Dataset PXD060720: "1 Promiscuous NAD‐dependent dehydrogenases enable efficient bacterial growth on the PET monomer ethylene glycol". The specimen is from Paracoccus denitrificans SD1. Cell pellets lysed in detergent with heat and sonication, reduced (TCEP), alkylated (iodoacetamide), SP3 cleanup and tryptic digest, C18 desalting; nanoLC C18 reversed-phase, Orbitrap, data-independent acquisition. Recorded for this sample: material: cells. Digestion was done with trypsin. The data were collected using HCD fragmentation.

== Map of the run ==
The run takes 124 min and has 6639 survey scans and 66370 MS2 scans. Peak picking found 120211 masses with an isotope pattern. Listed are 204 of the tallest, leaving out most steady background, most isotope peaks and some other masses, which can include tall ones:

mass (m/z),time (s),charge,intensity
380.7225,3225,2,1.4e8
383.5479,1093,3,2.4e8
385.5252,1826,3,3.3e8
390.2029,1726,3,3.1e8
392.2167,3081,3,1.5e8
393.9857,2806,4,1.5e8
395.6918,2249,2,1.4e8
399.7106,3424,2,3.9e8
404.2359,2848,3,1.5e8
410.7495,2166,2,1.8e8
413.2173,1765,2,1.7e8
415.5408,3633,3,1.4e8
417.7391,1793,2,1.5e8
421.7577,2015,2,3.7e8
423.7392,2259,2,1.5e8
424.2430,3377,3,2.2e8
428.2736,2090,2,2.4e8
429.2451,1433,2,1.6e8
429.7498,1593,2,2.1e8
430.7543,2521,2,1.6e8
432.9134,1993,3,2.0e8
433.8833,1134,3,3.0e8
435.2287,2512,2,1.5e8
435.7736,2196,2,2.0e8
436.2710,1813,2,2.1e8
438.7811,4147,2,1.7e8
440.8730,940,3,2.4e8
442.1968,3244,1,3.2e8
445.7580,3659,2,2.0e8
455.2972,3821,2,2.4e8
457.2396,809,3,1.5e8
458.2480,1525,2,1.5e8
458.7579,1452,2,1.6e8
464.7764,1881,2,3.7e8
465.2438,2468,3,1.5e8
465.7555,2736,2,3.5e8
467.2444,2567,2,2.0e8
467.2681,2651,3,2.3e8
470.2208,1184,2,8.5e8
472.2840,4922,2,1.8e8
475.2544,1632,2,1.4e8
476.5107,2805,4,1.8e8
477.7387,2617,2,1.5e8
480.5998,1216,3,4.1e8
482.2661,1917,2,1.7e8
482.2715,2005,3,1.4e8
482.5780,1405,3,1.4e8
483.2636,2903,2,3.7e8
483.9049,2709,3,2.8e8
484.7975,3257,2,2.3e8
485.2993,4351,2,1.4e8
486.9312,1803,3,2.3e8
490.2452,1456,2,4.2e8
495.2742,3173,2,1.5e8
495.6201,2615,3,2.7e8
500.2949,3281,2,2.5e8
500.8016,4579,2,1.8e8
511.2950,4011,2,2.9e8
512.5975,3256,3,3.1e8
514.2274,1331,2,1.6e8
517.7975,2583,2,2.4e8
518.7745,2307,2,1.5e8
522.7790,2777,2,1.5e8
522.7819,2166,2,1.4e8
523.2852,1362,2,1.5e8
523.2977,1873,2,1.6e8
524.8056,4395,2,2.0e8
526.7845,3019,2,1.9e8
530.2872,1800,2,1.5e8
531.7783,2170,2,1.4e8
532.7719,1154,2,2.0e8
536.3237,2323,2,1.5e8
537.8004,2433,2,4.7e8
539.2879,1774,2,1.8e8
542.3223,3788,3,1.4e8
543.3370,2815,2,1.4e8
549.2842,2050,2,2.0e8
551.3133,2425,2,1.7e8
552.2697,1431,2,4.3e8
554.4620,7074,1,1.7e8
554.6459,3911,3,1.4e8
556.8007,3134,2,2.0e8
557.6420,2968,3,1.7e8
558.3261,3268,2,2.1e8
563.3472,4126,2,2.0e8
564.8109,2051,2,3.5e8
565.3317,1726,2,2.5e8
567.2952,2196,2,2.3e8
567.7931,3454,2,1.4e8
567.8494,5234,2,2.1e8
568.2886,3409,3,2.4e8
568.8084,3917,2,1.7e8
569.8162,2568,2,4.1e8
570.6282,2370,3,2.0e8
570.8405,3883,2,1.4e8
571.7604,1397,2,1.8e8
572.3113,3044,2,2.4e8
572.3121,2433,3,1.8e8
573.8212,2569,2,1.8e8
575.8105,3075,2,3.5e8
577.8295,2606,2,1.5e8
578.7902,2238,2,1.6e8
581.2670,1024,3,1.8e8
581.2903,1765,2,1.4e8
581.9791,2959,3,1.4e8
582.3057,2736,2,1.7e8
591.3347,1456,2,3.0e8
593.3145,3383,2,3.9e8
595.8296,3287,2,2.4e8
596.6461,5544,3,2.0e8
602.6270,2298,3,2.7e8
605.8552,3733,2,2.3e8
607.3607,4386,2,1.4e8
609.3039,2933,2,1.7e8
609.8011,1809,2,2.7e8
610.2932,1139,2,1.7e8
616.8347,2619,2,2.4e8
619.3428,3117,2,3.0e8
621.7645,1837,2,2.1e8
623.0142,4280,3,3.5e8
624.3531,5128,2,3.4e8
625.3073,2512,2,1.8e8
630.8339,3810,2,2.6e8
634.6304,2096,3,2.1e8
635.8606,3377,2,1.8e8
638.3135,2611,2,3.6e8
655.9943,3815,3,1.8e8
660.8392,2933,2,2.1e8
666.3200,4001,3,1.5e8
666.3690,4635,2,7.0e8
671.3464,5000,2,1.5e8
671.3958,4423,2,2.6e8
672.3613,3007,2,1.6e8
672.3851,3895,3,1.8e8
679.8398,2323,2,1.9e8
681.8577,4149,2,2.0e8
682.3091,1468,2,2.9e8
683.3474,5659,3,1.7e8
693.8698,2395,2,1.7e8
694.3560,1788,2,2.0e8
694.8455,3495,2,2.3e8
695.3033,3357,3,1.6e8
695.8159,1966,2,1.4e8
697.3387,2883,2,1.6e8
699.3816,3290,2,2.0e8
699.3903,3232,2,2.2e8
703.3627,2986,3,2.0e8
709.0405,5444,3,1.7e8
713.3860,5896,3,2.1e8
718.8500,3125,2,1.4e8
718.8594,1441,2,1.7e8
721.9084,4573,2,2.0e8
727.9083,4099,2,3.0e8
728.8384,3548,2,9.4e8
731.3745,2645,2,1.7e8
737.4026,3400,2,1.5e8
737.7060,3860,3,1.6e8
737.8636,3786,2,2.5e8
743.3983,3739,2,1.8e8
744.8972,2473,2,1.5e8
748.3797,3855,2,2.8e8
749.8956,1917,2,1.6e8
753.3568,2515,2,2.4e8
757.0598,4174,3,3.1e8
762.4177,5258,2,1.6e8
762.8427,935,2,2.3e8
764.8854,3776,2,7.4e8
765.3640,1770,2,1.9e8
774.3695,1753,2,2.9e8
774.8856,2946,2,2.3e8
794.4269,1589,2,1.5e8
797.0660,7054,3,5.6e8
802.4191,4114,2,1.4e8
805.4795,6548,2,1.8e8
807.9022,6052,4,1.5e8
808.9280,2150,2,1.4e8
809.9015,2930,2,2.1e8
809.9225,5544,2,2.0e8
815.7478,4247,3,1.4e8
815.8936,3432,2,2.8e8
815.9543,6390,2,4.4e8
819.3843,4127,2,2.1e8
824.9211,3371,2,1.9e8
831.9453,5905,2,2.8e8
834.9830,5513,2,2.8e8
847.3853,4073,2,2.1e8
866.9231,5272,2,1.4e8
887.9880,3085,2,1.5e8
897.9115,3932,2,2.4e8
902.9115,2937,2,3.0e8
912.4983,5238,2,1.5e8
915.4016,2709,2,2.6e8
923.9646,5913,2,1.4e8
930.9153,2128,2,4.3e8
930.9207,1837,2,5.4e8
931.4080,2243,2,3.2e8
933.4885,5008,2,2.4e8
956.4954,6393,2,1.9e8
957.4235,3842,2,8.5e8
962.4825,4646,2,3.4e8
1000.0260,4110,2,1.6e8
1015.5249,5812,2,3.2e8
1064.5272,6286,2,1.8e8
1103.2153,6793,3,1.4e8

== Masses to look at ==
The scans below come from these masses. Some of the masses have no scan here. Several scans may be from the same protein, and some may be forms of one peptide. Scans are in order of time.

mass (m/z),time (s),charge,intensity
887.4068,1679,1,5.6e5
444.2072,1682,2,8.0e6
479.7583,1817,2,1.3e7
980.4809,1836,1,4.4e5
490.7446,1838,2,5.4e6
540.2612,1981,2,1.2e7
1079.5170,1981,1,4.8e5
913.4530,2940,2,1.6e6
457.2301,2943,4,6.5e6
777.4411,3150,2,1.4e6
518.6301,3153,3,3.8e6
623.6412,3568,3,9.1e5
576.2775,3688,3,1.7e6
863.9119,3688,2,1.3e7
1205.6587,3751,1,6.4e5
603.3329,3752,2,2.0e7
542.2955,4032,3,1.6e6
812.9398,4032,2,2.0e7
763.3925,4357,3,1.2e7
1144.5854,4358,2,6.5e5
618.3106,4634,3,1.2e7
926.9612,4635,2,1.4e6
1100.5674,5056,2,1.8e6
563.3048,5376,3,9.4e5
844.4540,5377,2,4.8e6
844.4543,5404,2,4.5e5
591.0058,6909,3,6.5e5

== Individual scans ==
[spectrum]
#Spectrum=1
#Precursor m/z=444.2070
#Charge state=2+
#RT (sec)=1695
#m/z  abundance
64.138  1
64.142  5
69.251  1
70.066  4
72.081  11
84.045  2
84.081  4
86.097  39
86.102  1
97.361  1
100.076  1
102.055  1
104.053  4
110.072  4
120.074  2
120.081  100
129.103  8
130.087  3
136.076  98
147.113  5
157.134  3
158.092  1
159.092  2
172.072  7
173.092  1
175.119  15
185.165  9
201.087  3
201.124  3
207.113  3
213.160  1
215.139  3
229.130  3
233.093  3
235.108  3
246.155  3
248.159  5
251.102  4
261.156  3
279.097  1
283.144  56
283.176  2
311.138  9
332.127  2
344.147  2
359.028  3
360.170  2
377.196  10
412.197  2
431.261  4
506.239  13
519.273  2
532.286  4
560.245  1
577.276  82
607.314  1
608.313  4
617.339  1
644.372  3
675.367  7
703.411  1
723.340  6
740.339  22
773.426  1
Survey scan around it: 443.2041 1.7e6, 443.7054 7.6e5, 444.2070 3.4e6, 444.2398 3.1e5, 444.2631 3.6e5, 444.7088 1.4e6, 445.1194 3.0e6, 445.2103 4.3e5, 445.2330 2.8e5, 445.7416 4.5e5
Marked peaks:
175.119,y1
246.155,y2
377.196,y3
506.239,y4
577.276,y5
740.339,y6
311.138,b2
158.092,y1-NH3
229.130,y2-NH3
360.170,y3-NH3
560.245,y5-NH3
283.144,a2
173.092,AE-CO internal
201.087,AE internal
207.113,YA-CO internal
235.108,YA internal
332.127,AEM internal
84.045,imm. E-H2O
102.055,imm. E
104.053,imm. M
120.081,imm. F
136.076,imm. Y
Candidate sequences:
#1 FYAEMAR [0.99]
Protein: Adenylosuccinate lyase (Pden_4463, A1BAI3)

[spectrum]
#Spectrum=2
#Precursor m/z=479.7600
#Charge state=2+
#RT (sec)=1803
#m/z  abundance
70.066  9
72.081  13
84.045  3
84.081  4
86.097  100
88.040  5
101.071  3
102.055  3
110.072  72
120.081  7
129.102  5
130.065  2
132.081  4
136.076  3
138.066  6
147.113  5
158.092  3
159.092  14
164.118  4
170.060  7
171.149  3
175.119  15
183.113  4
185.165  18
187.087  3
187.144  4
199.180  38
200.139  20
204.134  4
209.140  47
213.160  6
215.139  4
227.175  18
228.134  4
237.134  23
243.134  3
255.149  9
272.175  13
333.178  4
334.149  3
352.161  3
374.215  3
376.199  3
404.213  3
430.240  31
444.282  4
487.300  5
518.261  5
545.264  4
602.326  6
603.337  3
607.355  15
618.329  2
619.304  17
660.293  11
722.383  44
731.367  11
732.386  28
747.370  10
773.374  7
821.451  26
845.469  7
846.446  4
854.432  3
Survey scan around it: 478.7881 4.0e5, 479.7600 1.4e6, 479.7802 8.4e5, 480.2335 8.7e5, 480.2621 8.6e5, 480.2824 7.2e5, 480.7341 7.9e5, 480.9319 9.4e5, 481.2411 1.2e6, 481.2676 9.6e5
Marked peaks:
175.119,y1
607.355,y5
722.383,y6
821.451,y7
237.134,b2
352.161,b3
158.092,y1-NH3
376.199,y3-NH3
334.149,b3-H2O
209.140,a2
187.144,TI-CO internal
215.139,TI internal
72.081,imm. V
86.097,imm. L/I
88.040,imm. D
110.072,imm. H
120.081,imm. F
Candidate sequences:
#1 HVDTIFAR [0.99]
Protein: Adenylosuccinate lyase (Pden_4463, A1BAI3)
Apparently also in the isolation window: LLITNAEGK (2+), giving y1 147.113, y2 204.134, b2 227.175, y3 333.178, y4 404.213, y5 518.261, y6 619.304, y7 732.386, y8 845.469

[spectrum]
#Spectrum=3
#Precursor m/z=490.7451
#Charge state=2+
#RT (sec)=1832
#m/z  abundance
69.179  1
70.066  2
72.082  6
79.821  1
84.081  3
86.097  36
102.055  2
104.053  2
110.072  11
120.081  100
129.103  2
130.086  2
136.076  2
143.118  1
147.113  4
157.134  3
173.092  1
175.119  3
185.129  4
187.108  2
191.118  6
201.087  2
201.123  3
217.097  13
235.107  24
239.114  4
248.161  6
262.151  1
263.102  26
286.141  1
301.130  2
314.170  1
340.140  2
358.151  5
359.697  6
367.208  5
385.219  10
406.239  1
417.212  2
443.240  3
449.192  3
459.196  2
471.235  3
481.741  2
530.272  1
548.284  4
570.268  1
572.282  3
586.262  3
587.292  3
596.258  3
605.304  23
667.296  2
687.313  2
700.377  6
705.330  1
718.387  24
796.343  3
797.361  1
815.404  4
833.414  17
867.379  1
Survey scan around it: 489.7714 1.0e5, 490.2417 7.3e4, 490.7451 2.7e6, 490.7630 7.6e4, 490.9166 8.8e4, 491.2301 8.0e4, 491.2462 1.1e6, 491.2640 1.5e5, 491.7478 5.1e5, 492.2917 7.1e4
Marked peaks:
147.113,y1
248.161,y2
385.219,y3
548.284,y4
605.304,y5
718.387,y6
359.697,y6^2
833.414,y7
417.212,y7^2
263.102,b2
129.103,y1-H2O
130.086,y1-NH3
367.208,y3-H2O
530.272,y4-H2O
587.292,y5-H2O
700.377,y6-H2O
815.404,y7-H2O
235.107,a2
481.741,precursor-H2O^2
239.114,HT internal
286.141,DLG internal
301.130,YH internal
358.151,GYH internal
459.196,GYHT internal
471.235,LGYH internal
84.081,imm. K-NH3
86.097,imm. L/I
110.072,imm. H
120.081,imm. F
136.076,imm. Y
Candidate sequences:
#1 FDLGYHTK [0.99]
Protein: Adenylosuccinate lyase (Pden_4463, A1BAI3)

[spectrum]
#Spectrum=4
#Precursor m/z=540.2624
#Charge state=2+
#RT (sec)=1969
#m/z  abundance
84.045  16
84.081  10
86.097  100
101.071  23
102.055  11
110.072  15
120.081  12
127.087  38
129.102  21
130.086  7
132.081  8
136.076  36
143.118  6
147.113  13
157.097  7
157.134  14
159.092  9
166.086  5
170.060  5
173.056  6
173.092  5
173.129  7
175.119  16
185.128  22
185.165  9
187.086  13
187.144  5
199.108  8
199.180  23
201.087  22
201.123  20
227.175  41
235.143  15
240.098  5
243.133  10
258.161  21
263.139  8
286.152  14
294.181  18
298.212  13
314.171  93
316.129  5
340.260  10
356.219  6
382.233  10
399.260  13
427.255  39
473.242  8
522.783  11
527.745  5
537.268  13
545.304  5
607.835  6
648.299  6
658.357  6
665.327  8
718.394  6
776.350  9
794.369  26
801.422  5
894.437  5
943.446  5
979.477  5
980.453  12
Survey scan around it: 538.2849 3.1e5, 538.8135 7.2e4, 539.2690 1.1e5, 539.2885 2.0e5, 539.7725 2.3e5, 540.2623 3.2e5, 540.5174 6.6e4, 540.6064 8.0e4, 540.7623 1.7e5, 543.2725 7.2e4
Marked peaks:
147.113,y1
294.181,y2
537.268,y5
665.327,y6
794.369,y7
980.453,y8
286.152,b2
129.102,y1-H2O
130.086,y1-NH3
648.299,y6-NH3
776.350,y7-H2O
258.161,a2
84.045,imm. E-H2O
84.081,imm. K-NH3
101.071,imm. Q
102.055,imm. E
120.081,imm. F
159.092,imm. W
Candidate sequences:
#1 VWEQGADFK [0.99]
Protein: Adenylosuccinate lyase (Pden_4463, A1BAI3)

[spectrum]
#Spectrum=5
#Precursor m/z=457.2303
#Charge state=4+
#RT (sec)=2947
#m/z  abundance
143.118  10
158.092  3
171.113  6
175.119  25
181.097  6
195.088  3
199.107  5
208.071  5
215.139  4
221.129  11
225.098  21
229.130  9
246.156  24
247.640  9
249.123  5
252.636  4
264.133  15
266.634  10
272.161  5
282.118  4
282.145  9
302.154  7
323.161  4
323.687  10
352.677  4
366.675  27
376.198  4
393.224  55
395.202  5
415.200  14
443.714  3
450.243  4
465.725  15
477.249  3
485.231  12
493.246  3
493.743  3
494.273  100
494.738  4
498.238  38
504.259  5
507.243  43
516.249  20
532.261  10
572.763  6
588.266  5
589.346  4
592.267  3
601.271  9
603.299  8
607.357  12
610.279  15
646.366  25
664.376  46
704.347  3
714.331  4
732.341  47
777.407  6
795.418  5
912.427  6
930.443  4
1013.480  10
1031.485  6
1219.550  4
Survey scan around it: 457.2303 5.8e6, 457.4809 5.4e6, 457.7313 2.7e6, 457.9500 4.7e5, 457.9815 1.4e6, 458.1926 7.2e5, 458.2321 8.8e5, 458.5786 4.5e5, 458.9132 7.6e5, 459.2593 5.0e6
Marked peaks:
175.119,y1
246.156,y2
393.224,y3
494.273,y4
247.640,y4^2
607.357,y5
664.376,y6
795.418,y7
225.098,b2
282.118,b3
395.202,b4
532.261,b5
266.634,b5^2
603.299,b6
302.154,b6^2
732.341,b7
366.675,b7^2
415.200,b8^2
930.443,b9
465.725,b9^2
1031.485,b10
516.249,b10^2
1219.550,b12
610.279,b12^2
158.092,y1-NH3
229.130,y2-NH3
376.198,y3-NH3
477.249,y4-NH3
589.346,y5-H2O
646.366,y6-H2O
323.687,y6-H2O^2
777.407,y7-H2O
714.331,b7-H2O
912.427,b9-H2O
1013.480,b10-H2O
507.243,b10-H2O^2
572.763,b11-H2O^2
601.271,b12-H2O^2
704.347,a7
143.118,GI-CO internal
171.113,GI internal
181.097,PT-H2O internal
195.088,HG internal
199.107,PT internal
215.139,LT internal
221.129,TF-CO internal
249.123,TF internal
272.161,GLT internal
Candidate sequences:
#1 SHGIHAEPTTMGLTFAR [0.99]
Protein: Adenylosuccinate lyase (Pden_4463, A1BAI3)

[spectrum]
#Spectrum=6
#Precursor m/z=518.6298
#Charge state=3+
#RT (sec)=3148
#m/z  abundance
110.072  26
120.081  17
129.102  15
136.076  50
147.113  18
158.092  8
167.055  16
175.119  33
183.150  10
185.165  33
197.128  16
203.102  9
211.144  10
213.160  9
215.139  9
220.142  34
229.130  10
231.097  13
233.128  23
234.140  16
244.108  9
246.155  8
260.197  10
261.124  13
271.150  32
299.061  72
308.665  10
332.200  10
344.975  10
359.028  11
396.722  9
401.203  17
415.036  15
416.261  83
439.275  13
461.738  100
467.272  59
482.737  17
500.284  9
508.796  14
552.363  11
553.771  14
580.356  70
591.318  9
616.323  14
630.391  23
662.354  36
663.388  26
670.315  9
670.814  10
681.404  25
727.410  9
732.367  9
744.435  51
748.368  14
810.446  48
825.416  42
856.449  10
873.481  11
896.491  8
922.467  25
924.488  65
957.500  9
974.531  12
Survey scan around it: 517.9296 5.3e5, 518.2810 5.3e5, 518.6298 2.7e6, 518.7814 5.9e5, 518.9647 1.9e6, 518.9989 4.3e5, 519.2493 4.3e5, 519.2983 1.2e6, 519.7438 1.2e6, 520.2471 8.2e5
Marked peaks:
175.119,y1
246.155,y2
416.261,y4
630.391,y6
744.435,y7
873.481,y8
974.531,y9
271.150,b2
467.272,b4
234.140,b4^2
580.356,b5
681.404,b6
810.446,b7
924.488,b8
158.092,y1-NH3
229.130,y2-NH3
500.284,y5-NH3
727.410,y7-NH3
856.449,y8-NH3
957.500,y9-NH3
663.388,b6-H2O
332.200,b6-H2O^2
396.722,b7-H2O^2
439.275,a4
552.363,a5
896.491,a8
185.165,VL-CO internal
197.128,PV internal
203.102,TE-CO internal
213.160,VL internal
215.139,LT internal
231.097,TE internal
Candidate sequences:
#1 RNPVLTENLTGLAR [0.99]
Protein: Adenylosuccinate lyase (Pden_4463, A1BAI3)
Apparently also in the isolation window: IPYAEAMLK (2+), giving y1 147.113, b2 211.144, y2 260.197, y5 591.318, y6 662.354, y7 825.416, y8 922.467

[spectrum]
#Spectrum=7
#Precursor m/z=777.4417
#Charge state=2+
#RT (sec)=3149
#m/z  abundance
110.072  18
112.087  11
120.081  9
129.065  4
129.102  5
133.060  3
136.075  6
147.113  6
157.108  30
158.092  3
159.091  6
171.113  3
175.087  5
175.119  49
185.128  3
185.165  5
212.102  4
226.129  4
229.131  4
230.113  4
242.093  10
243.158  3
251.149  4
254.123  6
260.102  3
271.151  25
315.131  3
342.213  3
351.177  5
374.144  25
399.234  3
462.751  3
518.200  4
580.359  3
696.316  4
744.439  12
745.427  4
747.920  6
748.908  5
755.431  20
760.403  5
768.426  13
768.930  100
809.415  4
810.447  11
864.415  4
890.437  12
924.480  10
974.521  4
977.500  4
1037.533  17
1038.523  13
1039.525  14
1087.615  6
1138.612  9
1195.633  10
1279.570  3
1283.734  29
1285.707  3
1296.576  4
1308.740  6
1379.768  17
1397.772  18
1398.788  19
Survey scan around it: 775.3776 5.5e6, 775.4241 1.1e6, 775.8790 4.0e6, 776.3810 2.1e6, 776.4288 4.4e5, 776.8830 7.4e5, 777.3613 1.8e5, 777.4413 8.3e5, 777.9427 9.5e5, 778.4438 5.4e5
The same neutral mass as scan 6, at another charge and at about the same time. Shared peaks include that scan's b2, b5, b7, b8, y1, y7 and y9.
Marked peaks:
175.119,y1
744.439,y7
974.521,y9
1087.615,y10
1283.734,y12
1397.772,y13
271.151,b2
580.359,b5
810.447,b7
924.480,b8
462.751,b8^2
1138.612,b10
1195.633,b11
1308.740,b12
1379.768,b13
157.108,y1-H2O
158.092,y1-NH3
229.131,y2-NH3
342.213,y3-NH3
399.234,y4-NH3
254.123,b2-NH3
351.177,b3-NH3
243.158,a2
768.426,precursor-H2O^2
768.930,precursor-NH3^2
171.113,GL internal
185.128,LA internal
212.102,NP internal
112.087,imm. R-NH3
1398.788,y13 iso1
Candidate sequences:
#1 RNPVLTENLTGLAR [0.99]
Protein: Adenylosuccinate lyase (Pden_4463, A1BAI3)

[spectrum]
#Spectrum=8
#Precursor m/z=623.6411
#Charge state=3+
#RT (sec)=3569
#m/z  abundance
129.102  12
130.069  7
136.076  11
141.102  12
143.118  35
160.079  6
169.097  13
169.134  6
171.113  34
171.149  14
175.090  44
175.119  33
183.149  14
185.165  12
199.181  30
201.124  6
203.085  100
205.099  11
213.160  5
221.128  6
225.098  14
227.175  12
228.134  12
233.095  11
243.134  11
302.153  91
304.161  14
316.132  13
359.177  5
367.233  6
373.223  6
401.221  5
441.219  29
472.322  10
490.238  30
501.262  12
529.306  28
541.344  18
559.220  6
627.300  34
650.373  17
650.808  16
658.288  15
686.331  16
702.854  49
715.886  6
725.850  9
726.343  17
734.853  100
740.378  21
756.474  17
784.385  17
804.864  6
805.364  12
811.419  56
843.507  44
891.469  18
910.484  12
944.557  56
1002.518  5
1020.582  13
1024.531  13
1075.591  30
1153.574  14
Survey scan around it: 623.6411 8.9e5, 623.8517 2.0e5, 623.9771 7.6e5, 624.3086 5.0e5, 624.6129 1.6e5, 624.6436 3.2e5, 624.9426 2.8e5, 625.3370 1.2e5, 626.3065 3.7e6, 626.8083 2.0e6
Marked peaks:
175.119,y1
304.161,y2
441.219,y3
627.300,y4
740.378,y5
811.419,y6
910.484,y7
1024.531,y8
1153.574,y9
650.808,y10^2
686.331,y11^2
734.853,y12^2
784.385,y13^2
203.085,b2
302.153,b3
401.221,b4
702.854,y12-CH4SO^2
725.850,y12-H2O^2
726.343,y12-NH3^2
175.090,a2
141.102,PA-CO internal
169.097,PA internal
316.132,PAM(+15.99) internal
367.233,AVVP internal
559.220,PAM(+15.99)EN internal
658.288,PAM(+15.99)ENV internal
Candidate sequences:
#1 MAVVPAM(+15.99)ENVALWHER [0.99]
Protein: Adenylosuccinate lyase (Pden_4463, A1BAI3)
Apparently also in the isolation window: AVMTSGNLAILR (2+), giving b2 171.113, y4 472.322, y7 756.474, y8 843.507, y9 944.557, y10 1075.591

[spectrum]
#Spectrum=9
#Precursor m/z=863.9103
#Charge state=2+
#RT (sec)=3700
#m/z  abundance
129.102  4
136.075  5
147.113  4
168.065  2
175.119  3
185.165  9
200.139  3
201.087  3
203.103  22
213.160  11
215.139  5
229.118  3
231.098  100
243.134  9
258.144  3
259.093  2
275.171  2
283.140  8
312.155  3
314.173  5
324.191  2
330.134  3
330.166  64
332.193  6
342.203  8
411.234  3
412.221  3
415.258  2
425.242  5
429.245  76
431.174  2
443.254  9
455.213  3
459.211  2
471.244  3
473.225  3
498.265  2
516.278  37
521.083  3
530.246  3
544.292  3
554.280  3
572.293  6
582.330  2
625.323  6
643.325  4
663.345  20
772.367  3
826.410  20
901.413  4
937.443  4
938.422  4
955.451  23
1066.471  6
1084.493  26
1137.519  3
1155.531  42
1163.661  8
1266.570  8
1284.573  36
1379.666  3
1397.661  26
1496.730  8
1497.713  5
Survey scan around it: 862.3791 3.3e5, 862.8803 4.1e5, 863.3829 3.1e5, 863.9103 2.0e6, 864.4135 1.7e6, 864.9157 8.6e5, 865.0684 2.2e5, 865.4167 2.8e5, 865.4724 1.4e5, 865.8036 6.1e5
Marked peaks:
147.113,y1
275.171,y2
332.193,y3
429.245,y4
516.278,y5
663.345,y6
826.410,y7
955.451,y8
1084.493,y9
1155.531,y10
1284.573,y11
1397.661,y12
1496.730,y13
231.098,b2
330.166,b3
443.254,b4
572.293,b5
643.325,b6
772.367,b7
901.413,b8
129.102,y1-H2O
258.144,y2-NH3
411.234,y4-H2O
412.221,y4-NH3
498.265,y5-H2O
937.443,y8-H2O
938.422,y8-NH3
1137.519,y10-H2O
1266.570,y11-H2O
312.155,b3-H2O
425.242,b4-H2O
554.280,b5-H2O
625.323,b6-H2O
203.103,a2
185.165,VL-CO internal
201.087,EA internal
213.160,VL internal
215.139,LE-CO internal
229.118,EV internal
243.134,LE internal
259.093,EE internal
283.140,PGQ internal
314.173,LEA internal
324.191,EVL-H2O internal
342.203,EVL internal
471.244,EVLE internal
136.075,imm. Y
Candidate sequences:
#1 TEVLEAEEYFSPGQK [0.99]
Protein: Adenylosuccinate lyase (Pden_4463, A1BAI3)

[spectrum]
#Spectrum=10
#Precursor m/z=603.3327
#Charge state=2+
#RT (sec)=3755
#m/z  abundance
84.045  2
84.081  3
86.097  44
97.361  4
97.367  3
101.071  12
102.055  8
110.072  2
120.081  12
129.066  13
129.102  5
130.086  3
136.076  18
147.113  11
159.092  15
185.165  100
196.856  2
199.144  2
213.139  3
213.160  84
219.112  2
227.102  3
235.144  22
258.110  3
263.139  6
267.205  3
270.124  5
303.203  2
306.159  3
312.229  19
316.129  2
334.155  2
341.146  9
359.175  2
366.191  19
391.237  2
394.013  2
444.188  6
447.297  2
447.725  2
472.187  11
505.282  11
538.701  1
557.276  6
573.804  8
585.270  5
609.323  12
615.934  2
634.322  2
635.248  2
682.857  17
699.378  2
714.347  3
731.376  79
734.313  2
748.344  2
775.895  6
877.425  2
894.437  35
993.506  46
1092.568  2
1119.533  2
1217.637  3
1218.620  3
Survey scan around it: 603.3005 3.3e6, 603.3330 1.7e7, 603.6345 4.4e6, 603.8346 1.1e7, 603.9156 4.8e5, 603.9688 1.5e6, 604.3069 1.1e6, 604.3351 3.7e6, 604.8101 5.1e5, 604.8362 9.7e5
Marked peaks:
147.113,y1
391.237,y3
505.282,y4
634.322,y5
731.376,y6
366.191,y6^2
894.437,y7
447.725,y7^2
993.506,y8
1092.568,y9
213.160,b2
312.229,b3
129.102,y1-H2O
130.086,y1-NH3
714.347,y6-NH3
185.165,a2
199.144,VV internal
227.102,PE internal
235.144,VY-CO internal
263.139,VY internal
341.146,PEN internal
359.175,NML internal
472.187,PENM internal
585.270,PENML internal
84.045,imm. E-H2O
84.081,imm. K-NH3
86.097,imm. L/I
102.055,imm. E
136.076,imm. Y
Candidate sequences:
#1 LVVYPENMLK [0.99]
Protein: Adenylosuccinate lyase (Pden_4463, A1BAI3)
Apparently also in the isolation window: GAEWFASFGRPNNAGVK (3+), giving b2 129.066, b3 258.110, y3 303.203, b4 444.188, y7 699.378, y12 1217.637

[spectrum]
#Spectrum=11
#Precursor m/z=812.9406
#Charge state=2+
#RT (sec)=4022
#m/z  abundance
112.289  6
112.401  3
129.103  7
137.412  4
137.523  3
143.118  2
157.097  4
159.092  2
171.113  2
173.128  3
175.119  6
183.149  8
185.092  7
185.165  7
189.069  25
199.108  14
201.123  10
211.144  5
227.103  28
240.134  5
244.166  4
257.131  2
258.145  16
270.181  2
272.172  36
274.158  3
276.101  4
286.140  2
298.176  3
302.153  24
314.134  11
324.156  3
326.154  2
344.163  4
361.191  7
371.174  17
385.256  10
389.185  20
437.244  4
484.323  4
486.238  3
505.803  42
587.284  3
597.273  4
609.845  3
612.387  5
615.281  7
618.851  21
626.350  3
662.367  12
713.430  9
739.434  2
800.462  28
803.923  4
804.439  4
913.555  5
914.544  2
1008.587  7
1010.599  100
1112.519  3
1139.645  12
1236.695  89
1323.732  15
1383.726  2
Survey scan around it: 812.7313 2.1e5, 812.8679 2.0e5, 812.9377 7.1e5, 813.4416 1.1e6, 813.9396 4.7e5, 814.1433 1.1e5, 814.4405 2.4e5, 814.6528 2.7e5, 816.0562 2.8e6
Marked peaks:
175.119,y1
272.172,y2
385.256,y3
484.323,y4
612.387,y5
713.430,y6
800.462,y7
913.555,y8
1010.599,y9
505.803,y9^2
1139.645,y10
1236.695,y11
618.851,y11^2
1323.732,y12
662.367,y12^2
189.069,b2
302.153,b3
389.185,b4
486.238,b5
615.281,b6
609.845,y11-H2O^2
371.174,b4-H2O
597.273,b6-H2O
274.158,a3
361.191,a4
587.284,a6
143.118,GL-CO internal
157.097,SP-CO internal
171.113,GL internal
173.128,LS-CO internal
183.149,PI-CO internal
185.092,SP internal
199.108,PE-CO internal
201.123,LS internal
211.144,PI internal
227.103,PE internal
240.134,GLS-H2O internal
258.145,GLS internal
298.176,LSP internal
314.134,SPE internal
324.156,PEP internal
626.350,PISTQV internal
Candidate sequences:
#1 MGLSPEPISTQVIPR [0.99]
Protein: Adenylosuccinate lyase (Pden_4463, A1BAI3)

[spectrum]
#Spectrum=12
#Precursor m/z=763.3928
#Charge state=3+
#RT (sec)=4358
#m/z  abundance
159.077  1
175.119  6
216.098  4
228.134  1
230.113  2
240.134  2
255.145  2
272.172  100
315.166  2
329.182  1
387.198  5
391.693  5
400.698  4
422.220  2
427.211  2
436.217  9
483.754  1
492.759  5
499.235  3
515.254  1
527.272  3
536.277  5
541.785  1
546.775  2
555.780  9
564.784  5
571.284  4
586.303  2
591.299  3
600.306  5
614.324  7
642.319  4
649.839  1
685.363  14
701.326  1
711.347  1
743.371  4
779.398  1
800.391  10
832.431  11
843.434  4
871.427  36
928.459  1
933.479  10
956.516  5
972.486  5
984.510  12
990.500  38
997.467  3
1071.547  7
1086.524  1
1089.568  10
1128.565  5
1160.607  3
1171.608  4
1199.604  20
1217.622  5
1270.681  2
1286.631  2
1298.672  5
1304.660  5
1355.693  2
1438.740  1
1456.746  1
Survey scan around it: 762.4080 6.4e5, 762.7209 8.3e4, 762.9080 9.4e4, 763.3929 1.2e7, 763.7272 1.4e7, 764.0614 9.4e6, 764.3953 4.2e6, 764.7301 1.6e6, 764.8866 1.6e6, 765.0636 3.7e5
Marked peaks:
175.119,y1
272.172,y2
387.198,y3
614.324,y5
685.363,y6
832.431,y7
933.479,y8
990.500,y9
1089.568,y10
1160.607,y11
1217.622,y12
1304.660,y13
571.284,b5
642.319,b6
743.371,b7
800.391,b8
400.698,b8^2
871.427,b9
436.217,b9^2
984.510,b10
492.759,b10^2
1071.547,b11
536.277,b11^2
1128.565,b12
564.784,b12^2
1199.604,b13
600.306,b13^2
1298.672,b14
649.839,b14^2
1355.693,b15
1456.746,b16
255.145,y2-NH3
972.486,y9-H2O
391.693,b8-H2O^2
427.211,b9-H2O^2
483.754,b10-H2O^2
527.272,b11-H2O^2
555.780,b12-H2O^2
591.299,b13-H2O^2
1438.740,b16-H2O
843.434,a9
956.516,a10
1171.608,a13
1270.681,a14
159.077,TG internal
216.098,SGA internal
228.134,NI internal
230.113,ATG internal
315.166,SGAV internal
329.182,VATG internal
Candidate sequences:
#1 ARDEVATGAISGAVGTFANIDPR [0.99]
Protein: Adenylosuccinate lyase (Pden_4463, A1BAI3)

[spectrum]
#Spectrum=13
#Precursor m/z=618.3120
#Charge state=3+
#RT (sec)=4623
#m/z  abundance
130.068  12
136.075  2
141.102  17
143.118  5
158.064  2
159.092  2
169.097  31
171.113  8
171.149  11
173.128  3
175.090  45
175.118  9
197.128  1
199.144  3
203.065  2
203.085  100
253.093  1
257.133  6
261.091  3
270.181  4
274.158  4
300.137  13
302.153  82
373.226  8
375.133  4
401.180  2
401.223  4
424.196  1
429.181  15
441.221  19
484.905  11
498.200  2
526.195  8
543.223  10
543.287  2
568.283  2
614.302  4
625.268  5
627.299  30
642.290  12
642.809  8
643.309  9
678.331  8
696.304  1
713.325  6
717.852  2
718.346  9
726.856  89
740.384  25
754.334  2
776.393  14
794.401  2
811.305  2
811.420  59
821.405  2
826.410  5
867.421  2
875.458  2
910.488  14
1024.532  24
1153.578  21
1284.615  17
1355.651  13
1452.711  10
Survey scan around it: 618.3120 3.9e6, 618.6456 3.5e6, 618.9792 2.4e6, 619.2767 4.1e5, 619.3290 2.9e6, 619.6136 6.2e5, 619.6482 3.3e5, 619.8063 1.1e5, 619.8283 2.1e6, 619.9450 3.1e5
Compared with scan 8, the neutral mass is about 15.99 Da lighter. The peaks in common include scan 8's y1, y3, y4, y5, y6, y7, y8 and y9. Shifted by that mass, divided by the ion's charge: scan 8's y10^2 to 642.809, y11^2 to 678.331, y12^2 to 726.856, y13^2 to 776.393.
Marked peaks:
175.118,y1
441.221,y3
627.299,y4
740.384,y5
811.420,y6
910.488,y7
1024.532,y8
1153.578,y9
1284.615,y10
642.809,y10^2
1355.651,y11
678.331,y11^2
1452.711,y12
726.856,y12^2
776.393,y13^2
203.085,b2
302.153,b3
401.223,b4
424.196,y3-NH3
794.401,y6-NH3
568.283,y9-H2O^2
717.852,y12-H2O^2
718.346,y12-NH3^2
175.090,a2
274.158,a3
373.226,a4
141.102,PA-CO internal
143.118,AV-CO internal
169.097,PA internal
171.113,AV internal
171.149,VV-CO internal
197.128,VP internal
199.144,VV internal
261.091,ME internal
270.181,AVV internal
300.137,PAM internal
375.133,MEN internal
429.181,PAME internal
543.223,PAMEN internal
642.290,PAMENV internal
159.092,imm. W
643.309,y10^2 iso1
Candidate sequences:
#1 MAVVPAMENVALWHER [0.99]
Protein: Adenylosuccinate lyase (Pden_4463, A1BAI3)

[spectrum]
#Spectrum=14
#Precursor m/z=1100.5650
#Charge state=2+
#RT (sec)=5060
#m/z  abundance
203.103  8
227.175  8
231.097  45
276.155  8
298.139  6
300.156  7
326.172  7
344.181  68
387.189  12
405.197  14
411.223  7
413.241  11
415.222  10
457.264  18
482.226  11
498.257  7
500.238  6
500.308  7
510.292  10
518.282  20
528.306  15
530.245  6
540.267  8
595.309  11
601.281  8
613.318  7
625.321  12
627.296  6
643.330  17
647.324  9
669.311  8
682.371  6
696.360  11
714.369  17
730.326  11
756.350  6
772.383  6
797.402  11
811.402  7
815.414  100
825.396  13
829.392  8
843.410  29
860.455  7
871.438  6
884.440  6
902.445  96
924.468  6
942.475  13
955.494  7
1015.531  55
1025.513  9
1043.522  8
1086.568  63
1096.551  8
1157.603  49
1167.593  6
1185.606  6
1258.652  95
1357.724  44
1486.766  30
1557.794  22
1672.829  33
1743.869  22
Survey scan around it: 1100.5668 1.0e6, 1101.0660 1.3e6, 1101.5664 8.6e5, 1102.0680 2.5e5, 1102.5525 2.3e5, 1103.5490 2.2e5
Marked peaks:
276.155,y2
405.197,y3
518.282,y4
647.324,y5
815.414,y7
902.445,y8
1015.531,y9
1086.568,y10
1157.603,y11
1258.652,y12
1357.724,y13
1486.766,y14
1557.794,y15
1672.829,y16
1743.869,y17
231.097,b2
344.181,b3
457.264,b4
528.306,b5
643.330,b6
714.369,b7
843.410,b8
942.475,b9
1043.522,b10
1185.606,b12
387.189,y3-H2O
797.402,y7-H2O
884.440,y8-H2O
326.172,b3-H2O
510.292,b5-H2O
625.321,b6-H2O
696.360,b7-H2O
825.396,b8-H2O
924.468,b9-H2O
1025.513,b10-H2O
1096.551,b11-H2O
1167.593,b12-H2O
203.103,a2
500.308,a5
227.175,LL internal
298.139,PAE internal
300.156,LAD internal
411.223,PAEI internal
413.241,LLAD internal
540.267,PAEIE internal
669.311,PAEIEE internal
Candidate sequences:
#1 TELLADAEVTAALSPAEIEEK [0.99]
Protein: Adenylosuccinate lyase (Pden_4463, A1BAI3)

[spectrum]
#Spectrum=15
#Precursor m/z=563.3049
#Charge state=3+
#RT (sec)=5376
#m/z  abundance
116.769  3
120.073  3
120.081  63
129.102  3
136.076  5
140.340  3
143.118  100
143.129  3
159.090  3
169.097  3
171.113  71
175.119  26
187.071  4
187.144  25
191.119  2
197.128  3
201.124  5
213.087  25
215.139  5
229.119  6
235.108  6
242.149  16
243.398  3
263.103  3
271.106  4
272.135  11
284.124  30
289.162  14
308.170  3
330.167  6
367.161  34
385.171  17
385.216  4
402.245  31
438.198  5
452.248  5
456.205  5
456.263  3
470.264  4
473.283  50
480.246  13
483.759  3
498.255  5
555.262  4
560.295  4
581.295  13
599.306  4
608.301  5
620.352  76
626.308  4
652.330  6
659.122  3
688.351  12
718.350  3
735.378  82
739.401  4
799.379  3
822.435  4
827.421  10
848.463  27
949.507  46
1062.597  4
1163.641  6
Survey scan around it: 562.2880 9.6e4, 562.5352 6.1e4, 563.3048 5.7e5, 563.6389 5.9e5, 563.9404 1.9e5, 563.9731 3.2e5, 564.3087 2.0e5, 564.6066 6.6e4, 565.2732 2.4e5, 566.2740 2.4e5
Marked peaks:
175.119,y1
289.162,y2
402.245,y3
473.283,y4
620.352,y5
735.378,y6
848.463,y7
949.507,y8
1062.597,y9
1163.641,y10
171.113,b2
242.149,b3
626.308,b7
739.401,b8
272.135,y2-NH3
385.216,y3-NH3
718.350,y6-NH3
608.301,b7-H2O
822.435,b9-H2O
143.118,a2
169.097,AP internal
187.071,DA internal
187.144,TI-CO internal
197.128,TI-H2O internal
201.124,LD-CO internal
213.087,PD internal
215.139,TI internal
229.119,LD internal
235.108,DF-CO internal
263.103,DF internal
284.124,APD internal
330.167,TLD internal
385.171,PDAT internal
498.255,PDATI internal
599.306,PDATIT internal
120.081,imm. F
Candidate sequences:
#1 GIAPDATITLDFALNR [0.99]
Protein: Adenylosuccinate lyase (Pden_4463, A1BAI3)

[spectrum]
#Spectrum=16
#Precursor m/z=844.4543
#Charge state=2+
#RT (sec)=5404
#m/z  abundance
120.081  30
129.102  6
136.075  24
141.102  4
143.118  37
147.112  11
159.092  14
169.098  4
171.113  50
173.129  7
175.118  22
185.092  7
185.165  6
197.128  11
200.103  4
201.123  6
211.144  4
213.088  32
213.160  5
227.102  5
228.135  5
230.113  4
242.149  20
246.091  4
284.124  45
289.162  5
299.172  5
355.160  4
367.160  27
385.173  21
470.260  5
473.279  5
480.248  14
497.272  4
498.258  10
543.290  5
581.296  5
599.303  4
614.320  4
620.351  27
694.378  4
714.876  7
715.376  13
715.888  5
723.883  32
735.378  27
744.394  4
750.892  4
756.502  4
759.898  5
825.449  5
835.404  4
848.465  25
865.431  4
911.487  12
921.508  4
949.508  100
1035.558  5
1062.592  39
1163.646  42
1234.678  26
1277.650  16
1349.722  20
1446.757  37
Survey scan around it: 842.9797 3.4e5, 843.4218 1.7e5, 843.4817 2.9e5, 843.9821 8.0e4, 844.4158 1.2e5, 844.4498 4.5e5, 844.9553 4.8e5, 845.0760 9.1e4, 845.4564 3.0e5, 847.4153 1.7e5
The same neutral mass as scan 15, at another charge and at about the same time. Shared peaks include that scan's y2, y4, y5, y6, y7, y8, y9 and y10.
Marked peaks:
175.118,y1
289.162,y2
473.279,y4
620.351,y5
735.378,y6
848.465,y7
949.508,y8
1062.592,y9
1163.646,y10
1234.678,y11
1446.757,y13
723.883,y13^2
171.113,b2
242.149,b3
714.876,y13-H2O^2
715.376,y13-NH3^2
750.892,y14-NH3^2
143.118,a2
141.102,AP-CO internal
169.098,AP internal
185.092,PD-CO internal
213.088,PD internal
228.135,LN internal
284.124,APD internal
299.172,ALN internal
355.160,APDA internal
385.173,PDAT internal
498.258,PDATI internal
599.303,PDATIT internal
120.081,imm. F
Candidate sequences:
#1 GIAPDATITLDFALNR [0.99]
Protein: Adenylosuccinate lyase (Pden_4463, A1BAI3)

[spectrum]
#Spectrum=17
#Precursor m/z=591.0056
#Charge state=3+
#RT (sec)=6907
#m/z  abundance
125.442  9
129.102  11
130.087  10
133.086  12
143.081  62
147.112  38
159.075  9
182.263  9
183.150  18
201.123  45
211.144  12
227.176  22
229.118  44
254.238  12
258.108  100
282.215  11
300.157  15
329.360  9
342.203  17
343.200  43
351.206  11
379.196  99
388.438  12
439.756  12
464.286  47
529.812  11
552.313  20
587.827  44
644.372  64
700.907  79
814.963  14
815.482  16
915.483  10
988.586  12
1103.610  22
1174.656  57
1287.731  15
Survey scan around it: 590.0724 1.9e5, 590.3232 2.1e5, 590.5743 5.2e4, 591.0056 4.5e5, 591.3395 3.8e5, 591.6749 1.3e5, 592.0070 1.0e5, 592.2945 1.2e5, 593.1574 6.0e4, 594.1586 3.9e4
Marked peaks:
147.112,y1
988.586,y9
1103.610,y10
552.313,y10^2
1174.656,y11
587.827,y11^2
1287.731,y12
644.372,y12^2
700.907,y13^2
814.963,y15^2
143.081,b2
258.108,b3
129.102,y1-H2O
130.087,y1-NH3
201.123,DI-CO internal
227.176,IL internal
229.118,DI internal
300.157,ADI internal
342.203,DIL internal
343.200,DKV internal
Candidate sequences:
#1 AADILLADMDKVLAALK [0.99]
Protein: Adenylosuccinate lyase (Pden_4463, A1BAI3)

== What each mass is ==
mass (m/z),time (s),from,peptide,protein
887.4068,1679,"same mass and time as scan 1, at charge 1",FYAEMAR,Adenylosuccinate lyase (A1BAI3)
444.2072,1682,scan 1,FYAEMAR,Adenylosuccinate lyase (A1BAI3)
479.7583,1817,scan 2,HVDTIFAR,Adenylosuccinate lyase (A1BAI3)
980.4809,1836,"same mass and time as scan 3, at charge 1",FDLGYHTK,Adenylosuccinate lyase (A1BAI3)
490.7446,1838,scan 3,FDLGYHTK,Adenylosuccinate lyase (A1BAI3)
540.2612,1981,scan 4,VWEQGADFK,Adenylosuccinate lyase (A1BAI3)
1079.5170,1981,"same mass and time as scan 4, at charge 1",VWEQGADFK,Adenylosuccinate lyase (A1BAI3)
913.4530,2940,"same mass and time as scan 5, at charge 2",SHGIHAEPTTMGLTFAR,Adenylosuccinate lyase (A1BAI3)
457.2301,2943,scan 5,SHGIHAEPTTMGLTFAR,Adenylosuccinate lyase (A1BAI3)
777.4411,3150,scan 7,RNPVLTENLTGLAR,Adenylosuccinate lyase (A1BAI3)
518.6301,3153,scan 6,RNPVLTENLTGLAR,Adenylosuccinate lyase (A1BAI3)
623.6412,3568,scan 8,MAVVPAM(+15.99)ENVALWHER,Adenylosuccinate lyase (A1BAI3)
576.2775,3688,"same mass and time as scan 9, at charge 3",TEVLEAEEYFSPGQK,Adenylosuccinate lyase (A1BAI3)
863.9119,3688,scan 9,TEVLEAEEYFSPGQK,Adenylosuccinate lyase (A1BAI3)
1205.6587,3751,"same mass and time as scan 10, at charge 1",LVVYPENMLK,Adenylosuccinate lyase (A1BAI3)
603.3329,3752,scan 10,LVVYPENMLK,Adenylosuccinate lyase (A1BAI3)
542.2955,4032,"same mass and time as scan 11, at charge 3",MGLSPEPISTQVIPR,Adenylosuccinate lyase (A1BAI3)
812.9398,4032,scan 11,MGLSPEPISTQVIPR,Adenylosuccinate lyase (A1BAI3)
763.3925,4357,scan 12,ARDEVATGAISGAVGTFANIDPR,Adenylosuccinate lyase (A1BAI3)
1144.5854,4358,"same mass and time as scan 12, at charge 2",ARDEVATGAISGAVGTFANIDPR,Adenylosuccinate lyase (A1BAI3)
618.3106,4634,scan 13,MAVVPAMENVALWHER,Adenylosuccinate lyase (A1BAI3)
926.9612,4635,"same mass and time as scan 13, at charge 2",MAVVPAMENVALWHER,Adenylosuccinate lyase (A1BAI3)
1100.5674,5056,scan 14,TELLADAEVTAALSPAEIEEK,Adenylosuccinate lyase (A1BAI3)
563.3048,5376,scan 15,GIAPDATITLDFALNR,Adenylosuccinate lyase (A1BAI3)
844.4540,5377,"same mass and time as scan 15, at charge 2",GIAPDATITLDFALNR,Adenylosuccinate lyase (A1BAI3)
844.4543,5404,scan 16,GIAPDATITLDFALNR,Adenylosuccinate lyase (A1BAI3)
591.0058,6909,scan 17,AADILLADMDKVLAALK,Adenylosuccinate lyase (A1BAI3)

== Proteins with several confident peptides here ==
- Scans 1, 2, 3, 4, 5, 6, 7, 8, 9, 10, 11, 12, 13, 14, 15, 16 and 17: 14 peptides of Adenylosuccinate lyase (Pden_4463, A1BAI3). These scans cover residues 112-128, 143-166, 174-196, 205-219, 249-263, 272-285, 289-304, 314-329, 337-346 and 385-430 of its 438 residues.